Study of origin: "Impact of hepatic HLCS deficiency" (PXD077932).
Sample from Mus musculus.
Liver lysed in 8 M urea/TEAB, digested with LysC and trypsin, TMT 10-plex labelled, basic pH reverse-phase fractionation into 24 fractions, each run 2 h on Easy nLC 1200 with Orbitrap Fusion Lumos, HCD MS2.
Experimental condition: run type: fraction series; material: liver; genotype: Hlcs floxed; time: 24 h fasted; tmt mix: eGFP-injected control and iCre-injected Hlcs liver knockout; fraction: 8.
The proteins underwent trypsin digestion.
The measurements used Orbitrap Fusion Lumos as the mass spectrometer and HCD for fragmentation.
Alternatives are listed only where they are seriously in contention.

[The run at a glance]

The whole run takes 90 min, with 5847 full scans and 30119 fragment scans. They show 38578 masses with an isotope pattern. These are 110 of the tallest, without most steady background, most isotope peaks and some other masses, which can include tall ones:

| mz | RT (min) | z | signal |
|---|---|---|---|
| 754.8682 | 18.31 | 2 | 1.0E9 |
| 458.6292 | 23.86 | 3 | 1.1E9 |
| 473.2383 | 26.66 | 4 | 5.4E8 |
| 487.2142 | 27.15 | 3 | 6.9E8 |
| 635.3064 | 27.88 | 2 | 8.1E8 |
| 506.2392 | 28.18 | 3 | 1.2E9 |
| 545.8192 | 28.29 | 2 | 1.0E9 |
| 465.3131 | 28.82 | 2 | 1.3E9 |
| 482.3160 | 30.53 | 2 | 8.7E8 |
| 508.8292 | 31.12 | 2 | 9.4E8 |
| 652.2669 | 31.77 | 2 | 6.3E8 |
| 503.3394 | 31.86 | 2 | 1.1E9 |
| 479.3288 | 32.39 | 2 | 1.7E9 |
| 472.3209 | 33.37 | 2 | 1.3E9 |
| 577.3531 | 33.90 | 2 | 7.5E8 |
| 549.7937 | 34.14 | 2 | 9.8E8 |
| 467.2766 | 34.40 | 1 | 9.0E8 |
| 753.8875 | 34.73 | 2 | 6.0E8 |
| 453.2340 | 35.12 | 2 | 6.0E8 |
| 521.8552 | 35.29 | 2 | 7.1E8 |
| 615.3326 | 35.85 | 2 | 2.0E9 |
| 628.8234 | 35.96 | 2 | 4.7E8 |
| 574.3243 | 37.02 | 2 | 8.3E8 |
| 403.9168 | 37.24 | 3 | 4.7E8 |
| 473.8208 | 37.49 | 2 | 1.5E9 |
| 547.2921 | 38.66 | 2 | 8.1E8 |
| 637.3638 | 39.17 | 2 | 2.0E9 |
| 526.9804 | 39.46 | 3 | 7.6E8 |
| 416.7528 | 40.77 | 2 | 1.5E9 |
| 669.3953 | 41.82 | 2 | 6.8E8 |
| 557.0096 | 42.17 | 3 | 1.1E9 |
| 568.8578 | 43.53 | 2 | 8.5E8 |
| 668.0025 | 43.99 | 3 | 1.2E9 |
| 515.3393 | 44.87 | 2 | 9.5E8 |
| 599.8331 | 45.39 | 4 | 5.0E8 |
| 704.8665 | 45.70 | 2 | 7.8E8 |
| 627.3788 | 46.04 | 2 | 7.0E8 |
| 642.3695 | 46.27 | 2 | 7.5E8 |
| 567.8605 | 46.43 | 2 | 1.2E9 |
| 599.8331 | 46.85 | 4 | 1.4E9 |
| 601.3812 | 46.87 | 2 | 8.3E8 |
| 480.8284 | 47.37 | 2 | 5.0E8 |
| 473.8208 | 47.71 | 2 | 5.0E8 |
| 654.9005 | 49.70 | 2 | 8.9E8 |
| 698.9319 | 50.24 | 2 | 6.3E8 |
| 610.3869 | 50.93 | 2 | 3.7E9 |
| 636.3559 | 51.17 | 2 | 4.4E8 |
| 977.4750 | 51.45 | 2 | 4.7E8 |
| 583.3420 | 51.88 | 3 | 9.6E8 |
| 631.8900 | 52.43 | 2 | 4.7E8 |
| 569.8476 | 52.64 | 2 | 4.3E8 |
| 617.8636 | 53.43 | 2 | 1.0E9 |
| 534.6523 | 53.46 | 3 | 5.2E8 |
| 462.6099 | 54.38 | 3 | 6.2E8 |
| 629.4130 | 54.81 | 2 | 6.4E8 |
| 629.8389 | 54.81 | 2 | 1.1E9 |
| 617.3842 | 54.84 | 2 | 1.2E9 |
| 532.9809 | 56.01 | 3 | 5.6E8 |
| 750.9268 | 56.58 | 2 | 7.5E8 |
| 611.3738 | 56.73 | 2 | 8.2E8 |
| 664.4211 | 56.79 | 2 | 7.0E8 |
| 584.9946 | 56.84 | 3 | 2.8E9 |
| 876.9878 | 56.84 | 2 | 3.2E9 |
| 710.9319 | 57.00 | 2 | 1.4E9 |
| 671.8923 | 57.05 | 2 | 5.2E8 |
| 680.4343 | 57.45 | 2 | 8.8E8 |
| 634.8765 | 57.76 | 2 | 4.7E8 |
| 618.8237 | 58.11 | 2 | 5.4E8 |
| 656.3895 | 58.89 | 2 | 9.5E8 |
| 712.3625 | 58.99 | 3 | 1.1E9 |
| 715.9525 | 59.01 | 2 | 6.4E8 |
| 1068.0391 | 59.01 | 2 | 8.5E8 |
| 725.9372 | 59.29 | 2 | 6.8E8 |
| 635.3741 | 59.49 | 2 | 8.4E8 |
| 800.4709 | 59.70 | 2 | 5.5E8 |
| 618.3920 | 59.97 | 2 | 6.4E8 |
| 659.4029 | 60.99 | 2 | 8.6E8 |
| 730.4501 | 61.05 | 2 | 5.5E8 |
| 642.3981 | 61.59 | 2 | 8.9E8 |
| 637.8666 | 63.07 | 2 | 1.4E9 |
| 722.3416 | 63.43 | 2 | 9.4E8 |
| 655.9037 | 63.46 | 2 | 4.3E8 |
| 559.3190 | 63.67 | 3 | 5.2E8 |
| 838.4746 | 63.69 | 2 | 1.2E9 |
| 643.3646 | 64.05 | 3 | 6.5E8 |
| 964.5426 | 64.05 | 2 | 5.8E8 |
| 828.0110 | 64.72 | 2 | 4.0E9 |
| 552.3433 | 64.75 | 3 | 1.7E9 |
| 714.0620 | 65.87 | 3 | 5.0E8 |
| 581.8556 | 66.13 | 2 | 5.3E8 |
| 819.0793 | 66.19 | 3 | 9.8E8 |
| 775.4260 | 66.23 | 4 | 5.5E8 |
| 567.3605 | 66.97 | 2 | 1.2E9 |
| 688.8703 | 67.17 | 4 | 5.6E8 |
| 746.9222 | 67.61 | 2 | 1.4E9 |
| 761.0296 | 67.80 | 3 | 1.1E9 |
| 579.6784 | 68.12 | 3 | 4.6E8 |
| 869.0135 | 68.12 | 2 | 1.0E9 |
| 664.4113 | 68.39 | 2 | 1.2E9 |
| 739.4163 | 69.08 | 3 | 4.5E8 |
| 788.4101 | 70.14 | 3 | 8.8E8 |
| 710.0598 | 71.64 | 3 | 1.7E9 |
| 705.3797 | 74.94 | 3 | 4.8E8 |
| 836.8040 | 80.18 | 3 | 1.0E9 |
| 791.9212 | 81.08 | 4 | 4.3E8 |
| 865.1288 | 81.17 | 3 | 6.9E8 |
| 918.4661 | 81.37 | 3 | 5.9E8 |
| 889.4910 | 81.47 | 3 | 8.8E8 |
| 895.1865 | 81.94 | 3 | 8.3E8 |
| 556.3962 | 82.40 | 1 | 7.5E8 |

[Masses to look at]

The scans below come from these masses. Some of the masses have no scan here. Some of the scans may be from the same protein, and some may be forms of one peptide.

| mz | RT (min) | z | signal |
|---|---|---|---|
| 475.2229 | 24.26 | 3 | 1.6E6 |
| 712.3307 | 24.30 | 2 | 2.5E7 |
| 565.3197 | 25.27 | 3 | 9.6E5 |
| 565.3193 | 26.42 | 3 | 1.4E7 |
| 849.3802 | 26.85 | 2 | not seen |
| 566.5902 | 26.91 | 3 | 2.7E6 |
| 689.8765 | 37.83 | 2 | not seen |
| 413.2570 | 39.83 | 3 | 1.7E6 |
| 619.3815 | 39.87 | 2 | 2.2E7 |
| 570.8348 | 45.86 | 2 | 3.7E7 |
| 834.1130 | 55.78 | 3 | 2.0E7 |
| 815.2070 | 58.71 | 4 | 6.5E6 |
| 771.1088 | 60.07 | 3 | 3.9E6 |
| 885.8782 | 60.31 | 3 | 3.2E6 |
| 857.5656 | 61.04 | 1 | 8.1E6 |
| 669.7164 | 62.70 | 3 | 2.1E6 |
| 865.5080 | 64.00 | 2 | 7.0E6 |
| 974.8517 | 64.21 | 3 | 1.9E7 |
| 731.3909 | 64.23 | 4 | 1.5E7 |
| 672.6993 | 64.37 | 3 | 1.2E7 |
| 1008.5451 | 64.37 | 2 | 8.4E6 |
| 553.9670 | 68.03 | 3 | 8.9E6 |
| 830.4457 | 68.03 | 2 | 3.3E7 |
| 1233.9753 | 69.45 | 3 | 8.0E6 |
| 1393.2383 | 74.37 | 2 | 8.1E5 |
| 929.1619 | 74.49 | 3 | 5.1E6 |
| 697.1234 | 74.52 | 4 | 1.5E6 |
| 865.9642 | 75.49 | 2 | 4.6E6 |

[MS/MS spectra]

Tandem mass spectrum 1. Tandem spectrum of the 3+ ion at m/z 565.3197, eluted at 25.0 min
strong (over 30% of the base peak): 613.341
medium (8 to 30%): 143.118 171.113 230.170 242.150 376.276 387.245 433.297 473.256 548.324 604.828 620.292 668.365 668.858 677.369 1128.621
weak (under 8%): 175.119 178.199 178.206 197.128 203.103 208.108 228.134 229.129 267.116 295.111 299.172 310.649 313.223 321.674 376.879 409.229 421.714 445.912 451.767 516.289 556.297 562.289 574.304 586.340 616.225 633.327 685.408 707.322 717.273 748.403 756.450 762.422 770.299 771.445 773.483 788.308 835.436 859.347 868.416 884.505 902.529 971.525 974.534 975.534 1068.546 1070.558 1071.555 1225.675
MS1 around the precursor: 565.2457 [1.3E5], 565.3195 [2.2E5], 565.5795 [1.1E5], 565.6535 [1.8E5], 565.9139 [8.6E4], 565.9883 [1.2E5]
Identified fragments: 376.276 is y1 +K[TMT6plex], 773.483 is y5, 387.245 is y5(2+), 902.529 is y6 +E, 451.767 is y6(2+), 516.289 is y7(2+) +E, 1128.621 is y8 +P, 1225.675 is y9 +P, 613.341 is y9(2+), 677.369 is y10(2+) +Q, 762.422 is y12(2+) +AV, 171.113 is b2 +VA, 242.150 is b3 +A, 756.450 is y5-NH3, 556.297 is y8-NH3(2+), 604.828 is y9-NH3(2+), 668.365 is y10-H2O(2+), 668.858 is y10-NH3(2+), 548.324 is b6-H2O, 143.118 is a2, 228.134 is int VQ, 299.172 is int AVQ, 230.170 is whole tag
Proposed peptide: VAAVQPPEEGPSRK[TMT6plex]
Conf.: 0.99
From: Eukaryotic translation initiation factor 4B (Eif4b, Q8BGD9)

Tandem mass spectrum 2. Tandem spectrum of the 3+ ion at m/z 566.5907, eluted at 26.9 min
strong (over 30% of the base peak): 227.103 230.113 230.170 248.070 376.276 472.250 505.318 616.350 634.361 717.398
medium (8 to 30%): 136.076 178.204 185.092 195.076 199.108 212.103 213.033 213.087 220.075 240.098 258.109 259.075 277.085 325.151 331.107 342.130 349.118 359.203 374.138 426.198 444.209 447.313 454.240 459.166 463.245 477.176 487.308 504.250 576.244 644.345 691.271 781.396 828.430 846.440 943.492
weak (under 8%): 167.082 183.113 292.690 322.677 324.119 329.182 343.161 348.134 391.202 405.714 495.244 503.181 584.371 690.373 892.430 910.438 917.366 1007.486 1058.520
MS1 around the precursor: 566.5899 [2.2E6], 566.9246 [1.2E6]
Identified fragments: 376.276 is y1 +K[TMT6plex], 505.318 is y2 +E, 634.361 is y3 +E, 781.396 is y4 +M[Oxidation], 391.202 is y4(2+), 910.438 is y5 +E, 1007.486 is y6 +P, 504.250 is y6(2+), 248.070 is b2 +SC[Carbamidomethyl], 349.118 is b3 +T, 477.176 is b4 +Q, 576.244 is b5 +V, 691.271 is b6 +D, 917.366 is b8 +PE, 487.308 is y2-H2O, 616.350 is y3-H2O, 717.398 is y4-CH4SO, 359.203 is y4-CH4SO(2+), 846.440 is y5-CH4SO, 892.430 is y5-H2O, 943.492 is y6-CH4SO, 472.250 is y6-CH4SO(2+), 495.244 is y6-H2O(2+), 1058.520 is y7-CH4SO, 331.107 is b3-H2O, 459.166 is b4-H2O, 220.075 is a2, 185.092 is int DP-CO, 199.108 is int PE-CO, 212.103 is int TQ-H2O, 213.087 is int DP, 227.103 is int PE, 230.113 is int TQ, 259.075 is int EM[Oxidation]-H2O, 277.085 is int EM[Oxidation], 324.119 is int DPE-H2O, 329.182 is int TQV, 342.130 is int DPE, 343.161 is int QVD, 374.138 is int PEM[Oxidation], 444.209 is int TQVD, 503.181 is int PEM[Oxidation]E, 230.170 is whole tag
Proposed peptide: SC[Carbamidomethyl]TQVDPEM[Oxidation]EEK[TMT6plex]
Conf.: 0.99
From: Fibronectin type-III domain-containing protein 3A (Fndc3a, Q8BX90)

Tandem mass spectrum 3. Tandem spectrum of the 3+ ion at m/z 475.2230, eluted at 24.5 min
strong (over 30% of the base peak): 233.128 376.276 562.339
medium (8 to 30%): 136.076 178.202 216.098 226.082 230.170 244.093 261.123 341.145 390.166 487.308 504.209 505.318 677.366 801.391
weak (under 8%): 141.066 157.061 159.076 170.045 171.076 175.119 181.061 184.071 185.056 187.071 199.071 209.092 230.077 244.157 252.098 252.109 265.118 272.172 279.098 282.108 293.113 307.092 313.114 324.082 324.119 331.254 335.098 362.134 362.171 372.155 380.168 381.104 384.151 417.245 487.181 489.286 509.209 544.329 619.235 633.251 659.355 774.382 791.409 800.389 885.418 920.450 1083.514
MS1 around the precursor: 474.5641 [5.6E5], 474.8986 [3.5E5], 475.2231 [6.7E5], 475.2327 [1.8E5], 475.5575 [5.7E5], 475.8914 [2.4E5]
Identified fragments: 376.276 is y1 +K[TMT6plex], 505.318 is y2 +E, 562.339 is y3 +G, 677.366 is y4 +D, 791.409 is y5 +N, 920.450 is y6 +E, 1083.514 is y7 +Y, 244.093 is b2 +NE, 341.145 is b3 +P, 504.209 is b4 +Y, 633.251 is b5 +E, 487.308 is y2-H2O, 244.157 is y2-H2O(2+), 544.329 is y3-H2O, 659.355 is y4-H2O, 774.382 is y5-NH3, 226.082 is b2-H2O, 324.119 is b3-NH3, 487.181 is b4-NH3, 216.098 is a2, 159.076 is int GE-CO, 187.071 is int GE, 230.077 is int ND, 233.128 is int PY-CO, 261.123 is int PY, 265.118 is int YE-CO, 293.113 is int YE, 372.155 is int EPY-H2O, 390.166 is int EPY, 619.235 is int PYEND, 136.076 is Y immonium, 230.170 is whole tag
Proposed peptide: NEPYENDGEK[TMT6plex]
Conf.: 0.99
From: Phosphatidylinositol transfer protein beta isoform (Pitpnb, P53811)

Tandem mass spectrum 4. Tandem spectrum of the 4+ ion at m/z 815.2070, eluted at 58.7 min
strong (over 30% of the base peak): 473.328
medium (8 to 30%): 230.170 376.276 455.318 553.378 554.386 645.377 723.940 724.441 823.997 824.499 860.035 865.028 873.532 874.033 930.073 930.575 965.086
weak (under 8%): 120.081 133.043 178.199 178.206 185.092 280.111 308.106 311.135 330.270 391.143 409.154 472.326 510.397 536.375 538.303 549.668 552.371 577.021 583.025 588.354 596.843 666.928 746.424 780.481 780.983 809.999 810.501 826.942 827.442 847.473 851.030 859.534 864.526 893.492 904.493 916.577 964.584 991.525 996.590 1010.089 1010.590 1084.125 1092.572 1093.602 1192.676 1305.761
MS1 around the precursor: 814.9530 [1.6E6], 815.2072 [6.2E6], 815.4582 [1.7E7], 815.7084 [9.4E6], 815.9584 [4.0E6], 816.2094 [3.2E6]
Identified fragments: 376.276 is y1 +K[TMT6plex], 473.328 is y2 +P, 588.354 is y3 +D, 645.377 is y4 +G, 746.424 is y5 +T, 847.473 is y6 +T, 904.493 is y7 +G, 991.525 is y8 +S, 1092.572 is y9 +T, 455.318 is b2 +K[TMT6plex]P, 554.386 is b3 +V, 553.378 is b6(2+) +PPK[TMT6plex], 723.940 is b9(2+) +PED, 780.481 is b10(2+) +L, 823.997 is b11(2+) +S, 549.668 is b11(3+), 873.532 is b12(2+) +V, 930.073 is b13(2+) +I, 1010.089 is b14(2+) +C[Carbamidomethyl], 536.375 is b3-H2O, 864.526 is b12-H2O(2+), 330.270 is a1, 280.111 is int C[Carbamidomethyl]F-CO, 308.106 is int C[Carbamidomethyl]F, 391.143 is int C[Carbamidomethyl]FT-H2O, 409.154 is int C[Carbamidomethyl]FT, 552.371 is int PPK[TMT6plex], 893.492 is int PPK[TMT6plex]PED, 120.081 is F immonium, 133.043 is C(cam) immonium, 230.170 is whole tag, 724.441 is b9(2+) iso1, 780.983 is b10(2+) iso1, 824.499 is b11(2+) iso1, 865.028 is b12-H2O(2+) iso1, 874.033 is b12(2+) iso1, 930.575 is b13(2+) iso1, 1010.590 is b14(2+) iso1
Proposed peptide: K[TMT6plex]PVPPK[TMT6plex]PEDLSVIC[Carbamidomethyl]FTSGTTGDPK[TMT6plex]
Conf.: 0.85
Close rivals: [TMT6plex]-KPVPPK[TMT6plex]PEDLSVIC[Carbamidomethyl]FTSGTTGDPK[TMT6plex] [0.15]
From: Long-chain-fatty-acid--CoA ligase 5 (Acsl5, Q8JZR0)

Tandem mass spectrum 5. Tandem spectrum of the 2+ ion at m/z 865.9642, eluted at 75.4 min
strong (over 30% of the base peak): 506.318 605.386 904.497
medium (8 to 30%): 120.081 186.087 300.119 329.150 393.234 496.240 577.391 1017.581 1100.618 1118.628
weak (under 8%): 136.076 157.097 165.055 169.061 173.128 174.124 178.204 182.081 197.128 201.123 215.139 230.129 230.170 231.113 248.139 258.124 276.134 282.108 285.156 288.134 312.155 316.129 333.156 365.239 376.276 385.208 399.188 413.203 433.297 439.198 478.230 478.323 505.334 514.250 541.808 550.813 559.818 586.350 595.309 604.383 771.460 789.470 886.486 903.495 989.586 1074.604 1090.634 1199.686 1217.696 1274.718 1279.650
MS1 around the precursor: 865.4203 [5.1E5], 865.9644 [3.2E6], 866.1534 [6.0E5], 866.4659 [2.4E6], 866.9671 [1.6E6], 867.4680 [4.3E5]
Identified fragments: 182.081 is y1 +Y, 329.150 is y2 +F, 393.234 is b1 +[TMT6plex]-Y, 506.318 is b2 +L, 605.386 is b3 +V, 789.470 is b5 +PS, 904.497 is b6 +D, 1017.581 is b7 +L, 1118.628 is b8 +T, 1217.696 is b9 +V, 1274.718 is b10 +G, 439.198 is y3-H2O, 771.460 is b5-H2O, 886.486 is b6-H2O, 1100.618 is b8-H2O, 1199.686 is b9-H2O, 365.239 is a1, 478.323 is a2, 577.391 is a3, 989.586 is a7, 1090.634 is a8, 157.097 is int VG, 173.128 is int TV-CO, 186.087 is int GQ, 197.128 is int VP, 201.123 is int TV, 215.139 is int LT, 248.139 is int QF-CO, 276.134 is int QF, 282.108 is int PSD-H2O, 285.156 is int VGQ, 300.119 is int PSD, 333.156 is int GQF, 399.188 is int VPSD, 413.203 is int PSDL, 514.250 is int PSDLT, 120.081 is F immonium, 136.076 is Y immonium, 230.170 is whole tag
Proposed peptide: [TMT6plex]-YLVPSDLTVGQFY
Conf.: 0.99
From: Gamma-aminobutyric acid receptor-associated protein-like 1 (Gabarapl1, Q8R3R8) (or a close relative)

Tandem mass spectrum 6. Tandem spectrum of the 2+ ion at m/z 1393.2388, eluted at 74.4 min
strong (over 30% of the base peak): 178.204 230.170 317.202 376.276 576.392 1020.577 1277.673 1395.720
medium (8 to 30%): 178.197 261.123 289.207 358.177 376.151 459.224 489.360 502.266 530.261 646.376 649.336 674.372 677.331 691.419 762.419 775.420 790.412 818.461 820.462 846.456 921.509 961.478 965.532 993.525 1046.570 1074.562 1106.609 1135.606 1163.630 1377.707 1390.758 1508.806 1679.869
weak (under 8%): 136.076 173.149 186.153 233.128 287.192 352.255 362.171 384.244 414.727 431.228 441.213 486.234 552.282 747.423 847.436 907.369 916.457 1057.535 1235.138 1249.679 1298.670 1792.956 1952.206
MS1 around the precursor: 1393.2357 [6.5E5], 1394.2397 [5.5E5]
Identified fragments: 376.276 is y1 +K[TMT6plex], 489.360 is y2 +I, 576.392 is y3 +S, 691.419 is y4 +D, 820.462 is y5 +E, 921.509 is y6 +T, 1020.577 is y7 +V, 1135.606 is y8 +D, 1298.670 is y9 +Y, 1395.720 is y10 +P, 1508.806 is y11 +L, 1679.869 is y13 +GN, 1792.956 is y14 +L, 1235.138 is y20(2+), 317.202 is b1 +[TMT6plex]-S, 674.372 is b4 +PPY, 775.420 is b5 +T, 846.456 is b6 +A, 993.525 is b7 +F, 1106.609 is b8 +L, 1163.630 is b9 +G, 1277.673 is b10 +N, 1390.758 is b11 +L, 1377.707 is y10-H2O, 289.207 is a1, 646.376 is a4, 747.423 is a5, 818.461 is a6, 965.532 is a7, 1249.679 is a10, 233.128 is int PY-CO, 261.123 is int PY, 358.177 is int PPY, 362.171 is int PYT, 376.151 is int PYD, 459.224 is int PPYT, 530.261 is int PPYTA, 677.331 is int PPYTAF, 136.076 is Y immonium, 230.170 is whole tag
Proposed peptide: [TMT6plex]-SPPYTAFLGNLPYDVTEDSIK[TMT6plex]
Conf.: 0.99
From: Eukaryotic translation initiation factor 4B (Eif4b, Q8BGD9)

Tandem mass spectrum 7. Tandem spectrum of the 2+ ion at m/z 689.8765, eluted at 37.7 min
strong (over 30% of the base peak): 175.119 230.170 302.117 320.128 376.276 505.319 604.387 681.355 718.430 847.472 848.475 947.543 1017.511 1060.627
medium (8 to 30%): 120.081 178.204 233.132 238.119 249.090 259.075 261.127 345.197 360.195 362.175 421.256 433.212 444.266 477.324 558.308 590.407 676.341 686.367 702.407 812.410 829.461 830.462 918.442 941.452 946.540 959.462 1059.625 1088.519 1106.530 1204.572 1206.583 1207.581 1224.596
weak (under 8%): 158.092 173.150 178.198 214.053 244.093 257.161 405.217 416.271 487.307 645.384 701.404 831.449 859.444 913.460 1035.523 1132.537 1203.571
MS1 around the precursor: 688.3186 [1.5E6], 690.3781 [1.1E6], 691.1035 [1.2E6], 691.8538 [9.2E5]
Identified fragments: 376.276 is y1 +K[TMT6plex], 505.319 is y2 +E, 604.387 is y3 +V, 718.430 is y4 +N, 847.472 is y5 +E, 946.540 is y6 +V, 1059.625 is y7 +L, 320.128 is b3 +ATM[Oxidation], 433.212 is b4 +L, 487.307 is y2-H2O, 701.404 is y4-NH3, 829.461 is y5-H2O, 302.117 is b3-H2O, 405.217 is a4, 360.195 is int M[Oxidation]LV, 362.175 is int TM[Oxidation]L, 230.170 is whole tag
Proposed peptide: ATM[Oxidation]LVENVEK[TMT6plex]
Conf.: 0.99
From: Long-chain-fatty-acid--CoA ligase 5 (Acsl5, Q8JZR0)

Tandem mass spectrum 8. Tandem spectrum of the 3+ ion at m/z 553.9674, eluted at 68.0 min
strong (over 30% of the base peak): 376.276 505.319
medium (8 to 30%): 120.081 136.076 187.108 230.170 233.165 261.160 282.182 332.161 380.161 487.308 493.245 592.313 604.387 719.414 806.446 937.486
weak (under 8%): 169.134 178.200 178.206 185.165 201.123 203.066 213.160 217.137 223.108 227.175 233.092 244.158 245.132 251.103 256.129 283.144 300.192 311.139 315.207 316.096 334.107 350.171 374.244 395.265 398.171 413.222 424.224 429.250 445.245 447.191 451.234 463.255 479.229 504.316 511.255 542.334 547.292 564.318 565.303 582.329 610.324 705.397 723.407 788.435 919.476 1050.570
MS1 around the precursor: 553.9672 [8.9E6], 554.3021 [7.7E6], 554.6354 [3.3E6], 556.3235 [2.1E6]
Identified fragments: 376.276 is y1 +K[TMT6plex], 505.319 is y2 +E, 604.387 is y3 +V, 719.414 is y4 +D, 806.446 is y5 +S, 937.486 is y6 +M, 1050.570 is y7 +L, 261.160 is b2 +LF, 424.224 is b3 +Y, 511.255 is b4 +S, 610.324 is b5 +V, 723.407 is b6 +L, 487.308 is y2-H2O, 244.158 is y2-H2O(2+), 788.435 is y5-H2O, 919.476 is y6-H2O, 493.245 is b4-H2O, 592.313 is b5-H2O, 705.397 is b6-H2O, 233.165 is a2, 582.329 is a5, 185.165 is int VL-CO, 187.108 is int SV, 203.066 is int SD, 213.160 is int VL, 217.137 is int LM-CO, 223.108 is int YS-CO, 233.092 is int YS-H2O, 245.132 is int LM, 251.103 is int YS, 282.182 is int SVL-H2O, 283.144 is int FY-CO, 300.192 is int SVL, 311.139 is int FY, 316.096 is int MSD-H2O, 332.161 is int YSV-H2O, 334.107 is int MSD, 350.171 is int YSV, 380.161 is int FYS-H2O, 398.171 is int FYS, 447.191 is int LMSD, 463.255 is int YSVL, 120.081 is F immonium, 136.076 is Y immonium, 230.170 is whole tag
Proposed peptide: LFYSVLMSDVEK[TMT6plex]
Conf.: 0.99
From: NADP-dependent malic enzyme (Me1, P06801)

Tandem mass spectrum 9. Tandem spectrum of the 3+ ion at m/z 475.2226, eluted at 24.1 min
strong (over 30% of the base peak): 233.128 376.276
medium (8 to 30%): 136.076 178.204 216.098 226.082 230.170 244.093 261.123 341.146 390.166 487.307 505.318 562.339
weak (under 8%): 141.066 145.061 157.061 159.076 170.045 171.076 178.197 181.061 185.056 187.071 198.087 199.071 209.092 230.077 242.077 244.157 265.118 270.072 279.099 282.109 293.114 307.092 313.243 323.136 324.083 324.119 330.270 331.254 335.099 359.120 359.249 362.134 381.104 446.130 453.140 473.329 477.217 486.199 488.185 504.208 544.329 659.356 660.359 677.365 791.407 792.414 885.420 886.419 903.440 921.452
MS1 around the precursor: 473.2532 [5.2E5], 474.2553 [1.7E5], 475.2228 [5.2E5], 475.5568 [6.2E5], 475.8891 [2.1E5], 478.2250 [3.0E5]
The same precursor as scan 3 and at about the same time. Shared peaks include scan 3's b2, b3, b4, y1, y2, y3, y4 and y5.
Identified fragments: 376.276 is y1 +K[TMT6plex], 505.318 is y2 +E, 562.339 is y3 +G, 677.365 is y4 +D, 791.407 is y5 +N, 244.093 is b2 +NE, 341.146 is b3 +P, 504.208 is b4 +Y, 359.249 is y1-NH3, 487.307 is y2-H2O, 244.157 is y2-H2O(2+), 544.329 is y3-H2O, 659.356 is y4-H2O, 226.082 is b2-H2O, 323.136 is b3-H2O, 324.119 is b3-NH3, 486.199 is b4-H2O, 216.098 is a2, 159.076 is int GE-CO, 187.071 is int GE, 230.077 is int ND, 233.128 is int PY-CO, 261.123 is int PY, 265.118 is int YE-CO, 293.114 is int YE, 359.120 is int END, 390.166 is int EPY, 136.076 is Y immonium, 230.170 is whole tag, 792.414 is y5 iso1
Proposed peptide: NEPYENDGEK[TMT6plex]
Conf.: 0.99
From: Phosphatidylinositol transfer protein beta isoform (Pitpnb, P53811)

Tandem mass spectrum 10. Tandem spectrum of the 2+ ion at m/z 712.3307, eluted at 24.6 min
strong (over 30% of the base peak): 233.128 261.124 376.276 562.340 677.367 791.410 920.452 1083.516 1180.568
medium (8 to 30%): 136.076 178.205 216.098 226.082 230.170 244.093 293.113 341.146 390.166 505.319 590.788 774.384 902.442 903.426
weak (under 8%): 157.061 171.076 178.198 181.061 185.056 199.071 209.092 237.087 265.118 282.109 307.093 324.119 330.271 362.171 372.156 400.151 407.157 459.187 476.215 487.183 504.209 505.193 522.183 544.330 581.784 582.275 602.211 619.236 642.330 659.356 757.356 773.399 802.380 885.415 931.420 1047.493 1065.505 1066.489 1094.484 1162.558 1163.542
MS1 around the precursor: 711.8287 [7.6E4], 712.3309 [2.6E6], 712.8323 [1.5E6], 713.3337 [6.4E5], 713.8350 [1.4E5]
The same neutral mass as scan 3, at another charge and at about the same time. Shared peaks include scan 3's b4, y1, y2, y3, y4, y5, y6 and y7.
Identified fragments: 376.276 is y1 +K[TMT6plex], 505.319 is y2 +E, 562.340 is y3 +G, 677.367 is y4 +D, 791.410 is y5 +N, 920.452 is y6 +E, 1083.516 is y7 +Y, 1180.568 is y8 +P, 590.788 is y8(2+), 244.093 is b2 +NE, 341.146 is b3 +P, 504.209 is b4 +Y, 544.330 is y3-H2O, 659.356 is y4-H2O, 773.399 is y5-H2O, 774.384 is y5-NH3, 902.442 is y6-H2O, 903.426 is y6-NH3, 1065.505 is y7-H2O, 1066.489 is y7-NH3, 1162.558 is y8-H2O, 1163.542 is y8-NH3, 581.784 is y8-H2O(2+), 582.275 is y8-NH3(2+), 226.082 is b2-H2O, 324.119 is b3-NH3, 487.183 is b4-NH3, 216.098 is a2, 476.215 is a4, 233.128 is int PY-CO, 261.124 is int PY, 265.118 is int YE-CO, 293.113 is int YE, 372.156 is int EPY-H2O, 390.166 is int EPY, 407.157 is int YEN, 522.183 is int YEND, 619.236 is int PYEND, 136.076 is Y immonium, 230.170 is whole tag
Proposed peptide: NEPYENDGEK[TMT6plex]
Conf.: 0.99
From: Phosphatidylinositol transfer protein beta isoform (Pitpnb, P53811)

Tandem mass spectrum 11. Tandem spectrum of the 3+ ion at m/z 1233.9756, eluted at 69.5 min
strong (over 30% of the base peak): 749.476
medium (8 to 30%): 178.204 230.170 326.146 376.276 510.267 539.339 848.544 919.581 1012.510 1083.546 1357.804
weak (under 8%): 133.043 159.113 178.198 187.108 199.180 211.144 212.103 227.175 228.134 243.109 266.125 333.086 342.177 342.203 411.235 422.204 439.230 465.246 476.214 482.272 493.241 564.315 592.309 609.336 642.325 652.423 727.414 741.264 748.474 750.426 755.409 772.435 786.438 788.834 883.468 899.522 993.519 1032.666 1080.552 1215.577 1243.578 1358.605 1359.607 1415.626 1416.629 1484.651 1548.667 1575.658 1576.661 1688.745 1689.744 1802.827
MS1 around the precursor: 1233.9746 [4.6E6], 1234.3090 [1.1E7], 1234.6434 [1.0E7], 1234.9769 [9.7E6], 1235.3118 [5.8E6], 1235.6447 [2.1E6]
Identified fragments: none
Proposed peptide: unassigned

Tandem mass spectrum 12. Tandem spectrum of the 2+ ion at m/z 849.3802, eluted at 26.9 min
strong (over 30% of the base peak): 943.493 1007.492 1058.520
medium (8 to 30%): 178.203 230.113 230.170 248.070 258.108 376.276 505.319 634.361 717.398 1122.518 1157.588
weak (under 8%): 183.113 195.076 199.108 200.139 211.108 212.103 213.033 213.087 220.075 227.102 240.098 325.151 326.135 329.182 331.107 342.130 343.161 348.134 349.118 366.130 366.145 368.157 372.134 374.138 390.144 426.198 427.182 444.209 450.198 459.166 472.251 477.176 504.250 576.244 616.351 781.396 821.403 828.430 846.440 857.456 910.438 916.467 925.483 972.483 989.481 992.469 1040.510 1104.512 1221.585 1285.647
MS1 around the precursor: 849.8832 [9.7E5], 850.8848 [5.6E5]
Same neutral mass as scan 2, in a different charge state and at about the same time. Shared peaks include that scan's b5, y1, y2, y3, y4, y5, y6 and y6(2+).
Identified fragments: 376.276 is y1 +K[TMT6plex], 505.319 is y2 +E, 634.361 is y3 +E, 781.396 is y4 +M[Oxidation], 910.438 is y5 +E, 1007.492 is y6 +P, 504.250 is y6(2+), 1122.518 is y7 +D, 1221.585 is y8 +V, 248.070 is b2 +SC[Carbamidomethyl], 349.118 is b3 +T, 477.176 is b4 +Q, 576.244 is b5 +V, 616.351 is y3-H2O, 717.398 is y4-CH4SO, 846.440 is y5-CH4SO, 943.493 is y6-CH4SO, 989.481 is y6-H2O, 472.251 is y6-CH4SO(2+), 1058.520 is y7-CH4SO, 1104.512 is y7-H2O, 1157.588 is y8-CH4SO, 1285.647 is y9-CH4SO, 331.107 is b3-H2O, 459.166 is b4-H2O, 220.075 is a2, 329.182 is int TQV, 342.130 is int DPE, 343.161 is int QVD, 372.134 is int C[Carbamidomethyl]TQ-H2O, 374.138 is int PEM[Oxidation], 390.144 is int C[Carbamidomethyl]TQ, 444.209 is int TQVD, 230.170 is whole tag
Proposed peptide: SC[Carbamidomethyl]TQVDPEM[Oxidation]EEK[TMT6plex]
Conf.: 0.99
From: Fibronectin type-III domain-containing protein 3A (Fndc3a, Q8BX90)

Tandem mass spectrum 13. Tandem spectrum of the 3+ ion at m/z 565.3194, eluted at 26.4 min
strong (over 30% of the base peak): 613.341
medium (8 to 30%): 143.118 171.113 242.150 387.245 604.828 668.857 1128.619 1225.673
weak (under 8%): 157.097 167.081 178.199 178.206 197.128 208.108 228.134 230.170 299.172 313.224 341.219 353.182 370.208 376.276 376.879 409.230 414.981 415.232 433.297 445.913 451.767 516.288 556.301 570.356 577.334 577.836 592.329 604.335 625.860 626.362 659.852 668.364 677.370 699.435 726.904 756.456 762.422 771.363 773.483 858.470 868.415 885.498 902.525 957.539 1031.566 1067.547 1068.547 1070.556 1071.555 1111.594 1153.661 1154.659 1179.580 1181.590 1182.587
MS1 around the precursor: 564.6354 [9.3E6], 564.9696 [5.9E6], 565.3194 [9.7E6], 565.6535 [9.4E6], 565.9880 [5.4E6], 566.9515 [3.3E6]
Same precursor as scan 1. Shared peaks include scan 1's y6, y6(2+), y7(2+), y8, y9, y9(2+), y10(2+) and y12(2+).
Identified fragments: 376.276 is y1 +K[TMT6plex], 773.483 is y5, 387.245 is y5(2+), 902.525 is y6 +E, 451.767 is y6(2+), 1031.566 is y7 +E, 516.288 is y7(2+), 1128.619 is y8 +P, 1225.673 is y9 +P, 613.341 is y9(2+), 677.370 is y10(2+) +Q, 726.904 is y11(2+) +V, 762.422 is y12(2+) +A, 171.113 is b2 +VA, 242.150 is b3 +A, 341.219 is b4 +V, 699.435 is y4-NH3, 756.456 is y5-NH3, 885.498 is y6-NH3, 1111.594 is y8-NH3, 556.301 is y8-NH3(2+), 604.335 is y9-H2O(2+), 604.828 is y9-NH3(2+), 668.364 is y10-H2O(2+), 668.857 is y10-NH3(2+), 143.118 is a2, 313.224 is a4, 228.134 is int VQ, 299.172 is int AVQ, 370.208 is int AAVQ, 230.170 is whole tag
Proposed peptide: VAAVQPPEEGPSRK[TMT6plex]
Conf.: 0.99
From: Eukaryotic translation initiation factor 4B (Eif4b, Q8BGD9)

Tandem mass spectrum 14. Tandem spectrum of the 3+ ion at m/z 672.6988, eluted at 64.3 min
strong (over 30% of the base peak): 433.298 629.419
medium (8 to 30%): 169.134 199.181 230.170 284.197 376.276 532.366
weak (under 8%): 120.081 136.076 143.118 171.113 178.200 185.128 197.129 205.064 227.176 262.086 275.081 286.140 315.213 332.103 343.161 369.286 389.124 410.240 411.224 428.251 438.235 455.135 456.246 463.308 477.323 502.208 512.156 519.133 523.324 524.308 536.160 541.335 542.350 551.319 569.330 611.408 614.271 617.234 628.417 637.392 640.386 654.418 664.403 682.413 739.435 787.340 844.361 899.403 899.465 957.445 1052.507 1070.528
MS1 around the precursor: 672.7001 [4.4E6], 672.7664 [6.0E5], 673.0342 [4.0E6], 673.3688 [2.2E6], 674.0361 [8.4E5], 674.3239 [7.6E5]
Identified fragments: 376.276 is y1 +K[TMT6plex], 433.298 is y2 +G, 532.366 is y3 +V, 629.419 is y4 +P, 315.213 is y4(2+), 227.176 is b2 +IL, 284.197 is b3 +G, 569.330 is b6 +LGD, 682.413 is b7 +L, 739.435 is b8 +G, 899.465 is b9 +C[Carbamidomethyl], 1070.528 is b11 +NG, 611.408 is y4-H2O, 551.319 is b6-H2O, 664.403 is b7-H2O, 199.181 is a2, 541.335 is a6, 654.418 is a7, 143.118 is int LG-CO, 169.134 is int PV-CO, 171.113 is int LG, 197.129 is int PV, 205.064 is int GM[Oxidation], 262.086 is int GM[Oxidation]G, 275.081 is int C[Carbamidomethyl]N, 286.140 is int LGD, 332.103 is int GC[Carbamidomethyl]N, 343.161 is int GLGD, 389.124 is int GC[Carbamidomethyl]NG, 230.170 is whole tag
Proposed peptide: ILGLGDLGC[Carbamidomethyl]NGM[Oxidation]GIPVGK[TMT6plex]
Conf.: 0.99
From: NADP-dependent malic enzyme (Me1, P06801)

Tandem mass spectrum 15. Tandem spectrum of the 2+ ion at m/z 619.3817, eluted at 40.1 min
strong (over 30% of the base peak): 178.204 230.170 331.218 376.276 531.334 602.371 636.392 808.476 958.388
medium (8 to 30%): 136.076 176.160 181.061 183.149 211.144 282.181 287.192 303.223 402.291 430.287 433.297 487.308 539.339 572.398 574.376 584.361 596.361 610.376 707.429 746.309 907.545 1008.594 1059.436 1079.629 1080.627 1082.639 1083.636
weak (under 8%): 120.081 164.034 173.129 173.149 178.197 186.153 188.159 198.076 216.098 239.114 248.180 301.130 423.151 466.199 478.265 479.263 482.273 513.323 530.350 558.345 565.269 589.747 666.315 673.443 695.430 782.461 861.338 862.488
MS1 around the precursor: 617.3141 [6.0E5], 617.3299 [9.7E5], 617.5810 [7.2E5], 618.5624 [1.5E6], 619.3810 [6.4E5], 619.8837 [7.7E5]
Identified fragments: 376.276 is y1 +K[TMT6plex], 539.339 is y2 +Y, 636.392 is y3 +P, 707.429 is y4 +A, 808.476 is y5 +T, 907.545 is y6 +V, 331.218 is b1 +[TMT6plex]-T, 430.287 is b2 +V, 531.334 is b3 +T, 602.371 is b4 +A, 862.488 is b6 +PY, 513.323 is b3-H2O, 584.361 is b4-H2O, 303.223 is a1, 402.291 is a2, 574.376 is a4, 610.376 is parent-H2O(2+), 136.076 is Y immonium, 230.170 is whole tag
Proposed peptide: [TMT6plex]-TVTAPYK[TMT6plex]
Conf.: 0.99
From: Acyl-coenzyme A synthetase ACSM5, mitochondrial (Acsm5, Q8BGA8)

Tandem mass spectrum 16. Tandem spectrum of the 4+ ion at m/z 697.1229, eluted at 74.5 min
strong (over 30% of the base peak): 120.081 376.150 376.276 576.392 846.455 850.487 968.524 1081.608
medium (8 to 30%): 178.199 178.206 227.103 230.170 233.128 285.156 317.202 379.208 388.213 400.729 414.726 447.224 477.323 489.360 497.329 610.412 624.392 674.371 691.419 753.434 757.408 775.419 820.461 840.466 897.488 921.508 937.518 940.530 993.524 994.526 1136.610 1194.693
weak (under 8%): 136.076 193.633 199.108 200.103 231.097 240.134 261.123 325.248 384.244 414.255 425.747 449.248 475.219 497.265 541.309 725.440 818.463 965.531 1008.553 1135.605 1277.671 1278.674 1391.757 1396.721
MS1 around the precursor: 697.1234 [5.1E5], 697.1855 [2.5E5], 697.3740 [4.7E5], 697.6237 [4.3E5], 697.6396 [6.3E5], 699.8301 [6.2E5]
Same neutral mass as scan 6, at another charge and at about the same time. Recurring here: that scan's b10, y1, y2, y3, y4, y5, y6 and y8.
Identified fragments: 376.276 is y1 +K[TMT6plex], 489.360 is y2 +I, 576.392 is y3 +S, 691.419 is y4 +D, 820.461 is y5 +E, 921.508 is y6 +T, 1135.605 is y8 +DV, 317.202 is b1 +[TMT6plex]-S, 414.255 is b2 +P, 674.371 is b4 +PY, 775.419 is b5 +T, 846.455 is b6 +A, 993.524 is b7 +F, 1277.671 is b10 +LGN, 757.408 is b5-H2O, 818.463 is a6, 965.531 is a7, 231.097 is int TE, 233.128 is int PY-CO, 261.123 is int PY, 285.156 is int LGN, 376.150 is int PYD, 475.219 is int PYDV, 120.081 is F immonium, 136.076 is Y immonium, 230.170 is whole tag, 994.526 is b7 iso1, 1278.674 is b10 iso1
Proposed peptide: [TMT6plex]-SPPYTAFLGNLPYDVTEDSIK[TMT6plex]
Conf.: 0.99
From: Eukaryotic translation initiation factor 4B (Eif4b, Q8BGD9)

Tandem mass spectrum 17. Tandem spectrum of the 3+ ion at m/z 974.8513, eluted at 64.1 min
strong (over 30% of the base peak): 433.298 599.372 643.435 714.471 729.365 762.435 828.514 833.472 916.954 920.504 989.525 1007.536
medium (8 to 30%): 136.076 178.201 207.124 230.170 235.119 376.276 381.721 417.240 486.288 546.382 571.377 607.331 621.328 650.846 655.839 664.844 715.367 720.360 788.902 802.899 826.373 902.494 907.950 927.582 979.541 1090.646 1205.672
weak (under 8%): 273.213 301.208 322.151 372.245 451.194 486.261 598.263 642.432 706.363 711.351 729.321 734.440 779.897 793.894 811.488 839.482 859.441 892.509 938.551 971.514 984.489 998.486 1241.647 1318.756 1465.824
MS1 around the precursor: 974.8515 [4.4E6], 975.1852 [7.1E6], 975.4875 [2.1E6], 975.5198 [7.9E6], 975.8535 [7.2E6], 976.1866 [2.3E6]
Identified fragments: 376.276 is y1 +K[TMT6plex], 433.298 is y2 +G, 546.382 is y3 +I, 643.435 is y4 +P, 714.471 is y5 +A, 828.514 is y6 +N, 927.582 is y7 +V, 1090.646 is y8 +Y, 1205.672 is y9 +D, 1318.756 is y10 +L, 1465.824 is y11 +F, 301.208 is b1 +[TMT6plex]-A, 372.245 is b2 +A, 486.288 is b3 +N, 599.372 is b4 +L, 762.435 is b5 +Y, 833.472 is b6 +A, 920.504 is b7 +S, 1007.536 is b8 +S, 1241.647 is b10 +PH, 621.328 is b10(2+), 664.844 is b11(2+) +S, 729.365 is b12(2+) +E, 802.899 is b13(2+) +F, 859.441 is b14(2+) +L, 916.954 is b15(2+) +D, 998.486 is b16(2+) +Y, 811.488 is y6-NH3, 902.494 is b7-H2O, 989.525 is b8-H2O, 655.839 is b11-H2O(2+), 720.360 is b12-H2O(2+), 793.894 is b13-H2O(2+), 907.950 is b15-H2O(2+), 273.213 is a1, 571.377 is a4, 734.440 is a5, 892.509 is a7, 979.541 is a8, 207.124 is int PH-CO, 235.119 is int PH, 322.151 is int SPH, 451.194 is int PHSE, 598.263 is int PHSEF, 711.351 is int PHSEFL, 136.076 is Y immonium, 230.170 is whole tag
Proposed peptide: [TMT6plex]-AANLYASSPHSEFLDYVNAPIGK[TMT6plex]
Conf.: 0.99
From: Hydroxyacid-oxoacid transhydrogenase, mitochondrial (Adhfe1, Q8R0N6)

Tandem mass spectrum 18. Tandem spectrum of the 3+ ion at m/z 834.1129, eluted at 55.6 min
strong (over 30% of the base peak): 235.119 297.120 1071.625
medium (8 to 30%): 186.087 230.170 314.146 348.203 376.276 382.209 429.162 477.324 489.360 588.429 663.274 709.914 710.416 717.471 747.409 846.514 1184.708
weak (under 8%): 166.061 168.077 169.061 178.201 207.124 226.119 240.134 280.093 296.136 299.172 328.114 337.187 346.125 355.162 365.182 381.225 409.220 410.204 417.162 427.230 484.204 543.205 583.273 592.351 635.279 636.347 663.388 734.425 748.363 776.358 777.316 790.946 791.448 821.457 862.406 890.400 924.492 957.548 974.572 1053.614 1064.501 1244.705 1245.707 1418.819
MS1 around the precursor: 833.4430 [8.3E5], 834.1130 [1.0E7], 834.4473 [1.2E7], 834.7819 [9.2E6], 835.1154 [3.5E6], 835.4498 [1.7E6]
Identified fragments: 376.276 is y1 +K[TMT6plex], 489.360 is y2 +L, 588.429 is y3 +V, 717.471 is y4 +E, 846.514 is y5 +E, 974.572 is y6 +Q, 1071.625 is y7 +P, 1184.708 is y8 +L, 1418.819 is y10 +PH, 709.914 is y10(2+), 186.087 is b2 +QG, 314.146 is b3 +Q, 427.230 is b4 +I, 957.548 is y6-NH3, 1053.614 is y7-H2O, 168.077 is b2-H2O, 169.061 is b2-NH3, 296.136 is b3-H2O, 297.120 is b3-NH3, 409.220 is b4-H2O, 410.204 is b4-NH3, 636.347 is b6-H2O, 1064.501 is b10-H2O, 207.124 is int PH-CO, 226.119 is int PQ, 235.119 is int PH, 299.172 is int GQI, 348.203 is int PHL, 355.162 is int PQE, 429.162 is int PSED, 484.204 is int PQEE, 583.273 is int PQEEV, 663.274 is int PSEDPH, 230.170 is whole tag, 710.416 is y10(2+) iso1
Proposed peptide: QGQIINPSEDPHLPQEEVLK[TMT6plex]
Conf.: 0.99
From: 2-oxoisovalerate dehydrogenase subunit alpha, mitochondrial (Bckdha, P50136)

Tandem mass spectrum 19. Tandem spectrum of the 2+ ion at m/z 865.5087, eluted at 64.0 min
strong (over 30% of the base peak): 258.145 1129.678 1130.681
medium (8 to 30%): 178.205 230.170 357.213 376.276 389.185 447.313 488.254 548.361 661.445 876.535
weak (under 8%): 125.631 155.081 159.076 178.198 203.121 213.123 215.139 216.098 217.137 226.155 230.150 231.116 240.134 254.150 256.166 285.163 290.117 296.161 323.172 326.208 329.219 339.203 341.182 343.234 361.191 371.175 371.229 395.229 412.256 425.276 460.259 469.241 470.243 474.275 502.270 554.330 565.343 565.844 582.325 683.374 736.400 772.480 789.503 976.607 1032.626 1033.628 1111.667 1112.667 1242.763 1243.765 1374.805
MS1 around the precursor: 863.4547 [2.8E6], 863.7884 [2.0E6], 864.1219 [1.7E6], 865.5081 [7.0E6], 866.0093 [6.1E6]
Identified fragments: 376.276 is y1 +K[TMT6plex], 447.313 is y2 +A, 548.361 is y3 +T, 661.445 is y4 +L, 789.503 is y5 +Q, 876.535 is y6 +S, 1032.626 is y8 +GV, 1129.678 is y9 +P, 565.343 is y9(2+), 1242.763 is y10 +I, 159.076 is b2 +TG, 258.145 is b3 +V, 357.213 is b4 +V, 488.254 is b5 +M, 772.480 is y5-NH3, 1111.667 is y9-H2O, 240.134 is b3-H2O, 339.203 is b4-H2O, 470.243 is b5-H2O, 230.150 is a3, 329.219 is a4, 460.259 is a5, 155.081 is int PG, 203.121 is int VM-CO, 215.139 is int LT, 216.098 is int SQ, 231.116 is int VM, 254.150 is int PGV, 256.166 is int GVV, 341.182 is int PGVS, 469.241 is int PGVSQ, 582.325 is int PGVSQL, 230.170 is whole tag, 1033.628 is y8 iso1
Proposed peptide: TGVVMIPGVSQLTAK[TMT6plex]
Conf.: 0.99
From: Acyl-coenzyme A synthetase ACSM5, mitochondrial (Acsm5, Q8BGA8)

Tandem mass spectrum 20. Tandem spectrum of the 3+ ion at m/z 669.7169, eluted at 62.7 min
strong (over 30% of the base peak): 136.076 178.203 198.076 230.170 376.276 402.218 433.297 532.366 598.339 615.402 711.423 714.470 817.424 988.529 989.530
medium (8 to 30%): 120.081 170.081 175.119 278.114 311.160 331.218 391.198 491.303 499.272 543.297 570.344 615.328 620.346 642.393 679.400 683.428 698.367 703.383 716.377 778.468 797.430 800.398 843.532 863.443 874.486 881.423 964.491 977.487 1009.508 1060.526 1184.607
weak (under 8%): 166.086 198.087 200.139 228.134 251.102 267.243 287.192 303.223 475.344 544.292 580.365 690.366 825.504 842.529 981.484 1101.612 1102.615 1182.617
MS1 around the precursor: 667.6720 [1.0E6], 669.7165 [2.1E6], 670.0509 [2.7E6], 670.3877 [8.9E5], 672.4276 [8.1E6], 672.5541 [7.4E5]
Identified fragments: 376.276 is y1 +K[TMT6plex], 433.297 is y2 +G, 532.366 is y3 +V, 679.400 is y4 +M[Oxidation], 778.468 is y5 +V, 287.192 is b1 +[TMT6plex]-G, 402.218 is b2 +D, 499.272 is b3 +P, 598.339 is b4 +V, 711.423 is b5 +I, 874.486 is b6 +Y, 988.529 is b7 +N, 1101.612 is b8 +L, 615.402 is y4-CH4SO, 714.470 is y5-CH4SO, 842.529 is y6-CH4SO, 570.344 is a4, 683.428 is a5, 391.198 is int IYN, 136.076 is Y immonium, 230.170 is whole tag, 989.530 is b7 iso1, 1102.615 is b8 iso1
Proposed peptide: [TMT6plex]-GDPVIYNLQVM[Oxidation]VGK[TMT6plex]
Conf.: 0.99
From: Fibronectin type-III domain-containing protein 3A (Fndc3a, Q8BX90)

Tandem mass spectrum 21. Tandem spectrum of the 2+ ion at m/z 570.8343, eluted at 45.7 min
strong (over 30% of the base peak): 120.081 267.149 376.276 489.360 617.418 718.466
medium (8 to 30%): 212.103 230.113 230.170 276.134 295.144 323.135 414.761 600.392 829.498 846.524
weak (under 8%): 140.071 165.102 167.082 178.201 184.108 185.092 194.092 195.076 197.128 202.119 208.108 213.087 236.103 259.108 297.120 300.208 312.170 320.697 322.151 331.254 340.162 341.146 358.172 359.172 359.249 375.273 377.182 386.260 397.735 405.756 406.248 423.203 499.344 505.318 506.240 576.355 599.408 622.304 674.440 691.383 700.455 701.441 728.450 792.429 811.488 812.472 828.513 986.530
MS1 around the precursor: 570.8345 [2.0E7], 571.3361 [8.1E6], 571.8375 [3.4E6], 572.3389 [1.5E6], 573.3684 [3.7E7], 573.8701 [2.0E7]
Identified fragments: 376.276 is y1 +K[TMT6plex], 489.360 is y2 +I, 617.418 is y3 +Q, 718.466 is y4 +T, 846.524 is y5 +Q, 295.144 is b2 +FF, 423.203 is b3 +Q, 359.249 is y1-NH3, 599.408 is y3-H2O, 600.392 is y3-NH3, 700.455 is y4-H2O, 701.441 is y4-NH3, 828.513 is y5-H2O, 829.498 is y5-NH3, 414.761 is y5-H2O(2+), 506.240 is b4-H2O, 267.149 is a2, 202.119 is int QT-CO, 212.103 is int QT-H2O, 230.113 is int QT, 276.134 is int FQ, 340.162 is int QTQ-H2O, 358.172 is int QTQ, 359.172 is int FQT-H2O, 377.182 is int FQT, 120.081 is F immonium, 230.170 is whole tag
Proposed peptide: FFQTQIK[TMT6plex]
Conf.: 0.99
From: Long-chain-fatty-acid--CoA ligase 5 (Acsl5, Q8JZR0)

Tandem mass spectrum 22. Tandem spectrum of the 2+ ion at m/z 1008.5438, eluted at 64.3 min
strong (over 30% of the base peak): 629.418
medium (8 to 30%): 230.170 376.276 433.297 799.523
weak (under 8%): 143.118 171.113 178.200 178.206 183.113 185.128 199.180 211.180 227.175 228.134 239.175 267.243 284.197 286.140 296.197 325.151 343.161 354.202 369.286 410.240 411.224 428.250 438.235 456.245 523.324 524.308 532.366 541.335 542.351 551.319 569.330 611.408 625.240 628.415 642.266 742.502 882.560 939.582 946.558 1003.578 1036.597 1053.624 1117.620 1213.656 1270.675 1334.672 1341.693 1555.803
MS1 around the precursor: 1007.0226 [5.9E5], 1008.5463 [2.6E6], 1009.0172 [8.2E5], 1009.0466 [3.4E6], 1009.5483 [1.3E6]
Same neutral mass as scan 14, at another charge and at about the same time. The peaks in common include scan 14's b2, b3, b6, y1, y2, y3 and y4.
Identified fragments: 376.276 is y1 +K[TMT6plex], 433.297 is y2 +G, 532.366 is y3 +V, 629.418 is y4 +P, 742.502 is y5 +I, 799.523 is y6 +G, 946.558 is y7 +M[Oxidation], 1003.578 is y8 +G, 1117.620 is y9 +N, 1334.672 is y11 +GC[Carbamidomethyl], 227.175 is b2 +IL, 284.197 is b3 +G, 569.330 is b6 +LGD, 611.408 is y4-H2O, 882.560 is y7-CH4SO, 939.582 is y8-CH4SO, 1053.624 is y9-CH4SO, 1213.656 is y10-CH4SO, 1270.675 is y11-CH4SO, 1555.803 is y14-CH4SO, 551.319 is b6-H2O, 199.180 is a2, 541.335 is a6, 143.118 is int LG-CO, 171.113 is int LG, 228.134 is int GLG, 286.140 is int LGD, 343.161 is int GLGD, 230.170 is whole tag
Proposed peptide: ILGLGDLGC[Carbamidomethyl]NGM[Oxidation]GIPVGK[TMT6plex]
Conf.: 0.99
From: NADP-dependent malic enzyme (Me1, P06801)

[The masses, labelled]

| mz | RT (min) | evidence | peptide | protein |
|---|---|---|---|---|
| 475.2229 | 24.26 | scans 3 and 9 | NEPYENDGEK[TMT6plex] | Pitpnb |
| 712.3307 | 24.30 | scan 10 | NEPYENDGEK[TMT6plex] | Pitpnb |
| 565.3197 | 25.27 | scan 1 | VAAVQPPEEGPSRK[TMT6plex] | Eif4b |
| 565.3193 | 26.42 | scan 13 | VAAVQPPEEGPSRK[TMT6plex] | Eif4b |
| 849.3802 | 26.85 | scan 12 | SC[Carbamidomethyl]TQVDPEM[Oxidation]EEK[TMT6plex] | Fndc3a |
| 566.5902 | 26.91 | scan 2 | SC[Carbamidomethyl]TQVDPEM[Oxidation]EEK[TMT6plex] | Fndc3a |
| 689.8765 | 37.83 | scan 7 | ATM[Oxidation]LVENVEK[TMT6plex] | Acsl5 |
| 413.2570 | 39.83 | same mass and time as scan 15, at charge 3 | [TMT6plex]-TVTAPYK[TMT6plex] | Acsm5 |
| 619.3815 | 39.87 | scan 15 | [TMT6plex]-TVTAPYK[TMT6plex] | Acsm5 |
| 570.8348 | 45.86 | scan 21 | FFQTQIK[TMT6plex] | Acsl5 |
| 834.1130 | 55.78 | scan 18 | QGQIINPSEDPHLPQEEVLK[TMT6plex] | Bckdha |
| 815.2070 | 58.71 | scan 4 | K[TMT6plex]PVPPK[TMT6plex]PEDLSVIC[Carbamidomethyl]FTSGTTGDPK[TMT6plex] (site uncertain) | Acsl5 |
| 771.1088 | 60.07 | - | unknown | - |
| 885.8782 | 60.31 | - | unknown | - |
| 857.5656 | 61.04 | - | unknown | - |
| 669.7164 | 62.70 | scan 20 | [TMT6plex]-GDPVIYNLQVM[Oxidation]VGK[TMT6plex] | Fndc3a |
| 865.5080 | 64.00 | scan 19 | TGVVMIPGVSQLTAK[TMT6plex] | Acsm5 |
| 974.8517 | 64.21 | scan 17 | [TMT6plex]-AANLYASSPHSEFLDYVNAPIGK[TMT6plex] | Adhfe1 |
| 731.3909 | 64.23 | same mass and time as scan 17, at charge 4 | [TMT6plex]-AANLYASSPHSEFLDYVNAPIGK[TMT6plex] | Adhfe1 |
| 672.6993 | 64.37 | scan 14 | ILGLGDLGC[Carbamidomethyl]NGM[Oxidation]GIPVGK[TMT6plex] | Me1 |
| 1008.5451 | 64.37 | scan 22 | ILGLGDLGC[Carbamidomethyl]NGM[Oxidation]GIPVGK[TMT6plex] | Me1 |
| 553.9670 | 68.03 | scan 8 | LFYSVLMSDVEK[TMT6plex] | Me1 |
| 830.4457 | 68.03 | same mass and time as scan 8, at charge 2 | LFYSVLMSDVEK[TMT6plex] | Me1 |
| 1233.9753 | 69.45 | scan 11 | unknown | - |
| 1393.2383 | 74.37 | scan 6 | [TMT6plex]-SPPYTAFLGNLPYDVTEDSIK[TMT6plex] | Eif4b |
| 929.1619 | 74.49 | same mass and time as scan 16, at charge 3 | [TMT6plex]-SPPYTAFLGNLPYDVTEDSIK[TMT6plex] | Eif4b |
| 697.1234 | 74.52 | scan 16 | [TMT6plex]-SPPYTAFLGNLPYDVTEDSIK[TMT6plex] | Eif4b |
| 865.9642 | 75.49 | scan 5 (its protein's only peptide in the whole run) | [TMT6plex]-YLVPSDLTVGQFY | Gabarapl1 (or a close relative) (rests on one peptide) |

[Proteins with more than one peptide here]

- Scans 1, 6, 13 and 16: 2 peptides of Eukaryotic translation initiation factor 4B (Eif4b, Q8BGD9). These scans cover residues 93-113 and 512-525 of its 611 residues.
- Scans 2, 12 and 20: 2 peptides of Fibronectin type-III domain-containing protein 3A (Fndc3a, Q8BX90). These scans cover residues 244-255 and 1075-1088 of its 1198 residues.
- Scans 4, 7 and 21: 3 peptides of Long-chain-fatty-acid--CoA ligase 5 (Acsl5, Q8JZR0). These scans cover residues 191-200, 246-269 and 669-675 of its 683 residues.
- Scans 8, 14 and 22: 2 peptides of NADP-dependent malic enzyme (Me1, P06801). These scans cover residues 85-96 and 156-173 of its 572 residues.
- Scans 15 and 19: 2 peptides of Acyl-coenzyme A synthetase ACSM5, mitochondrial (Acsm5, Q8BGA8). These scans cover residues 137-151 and 541-547 of its 578 residues.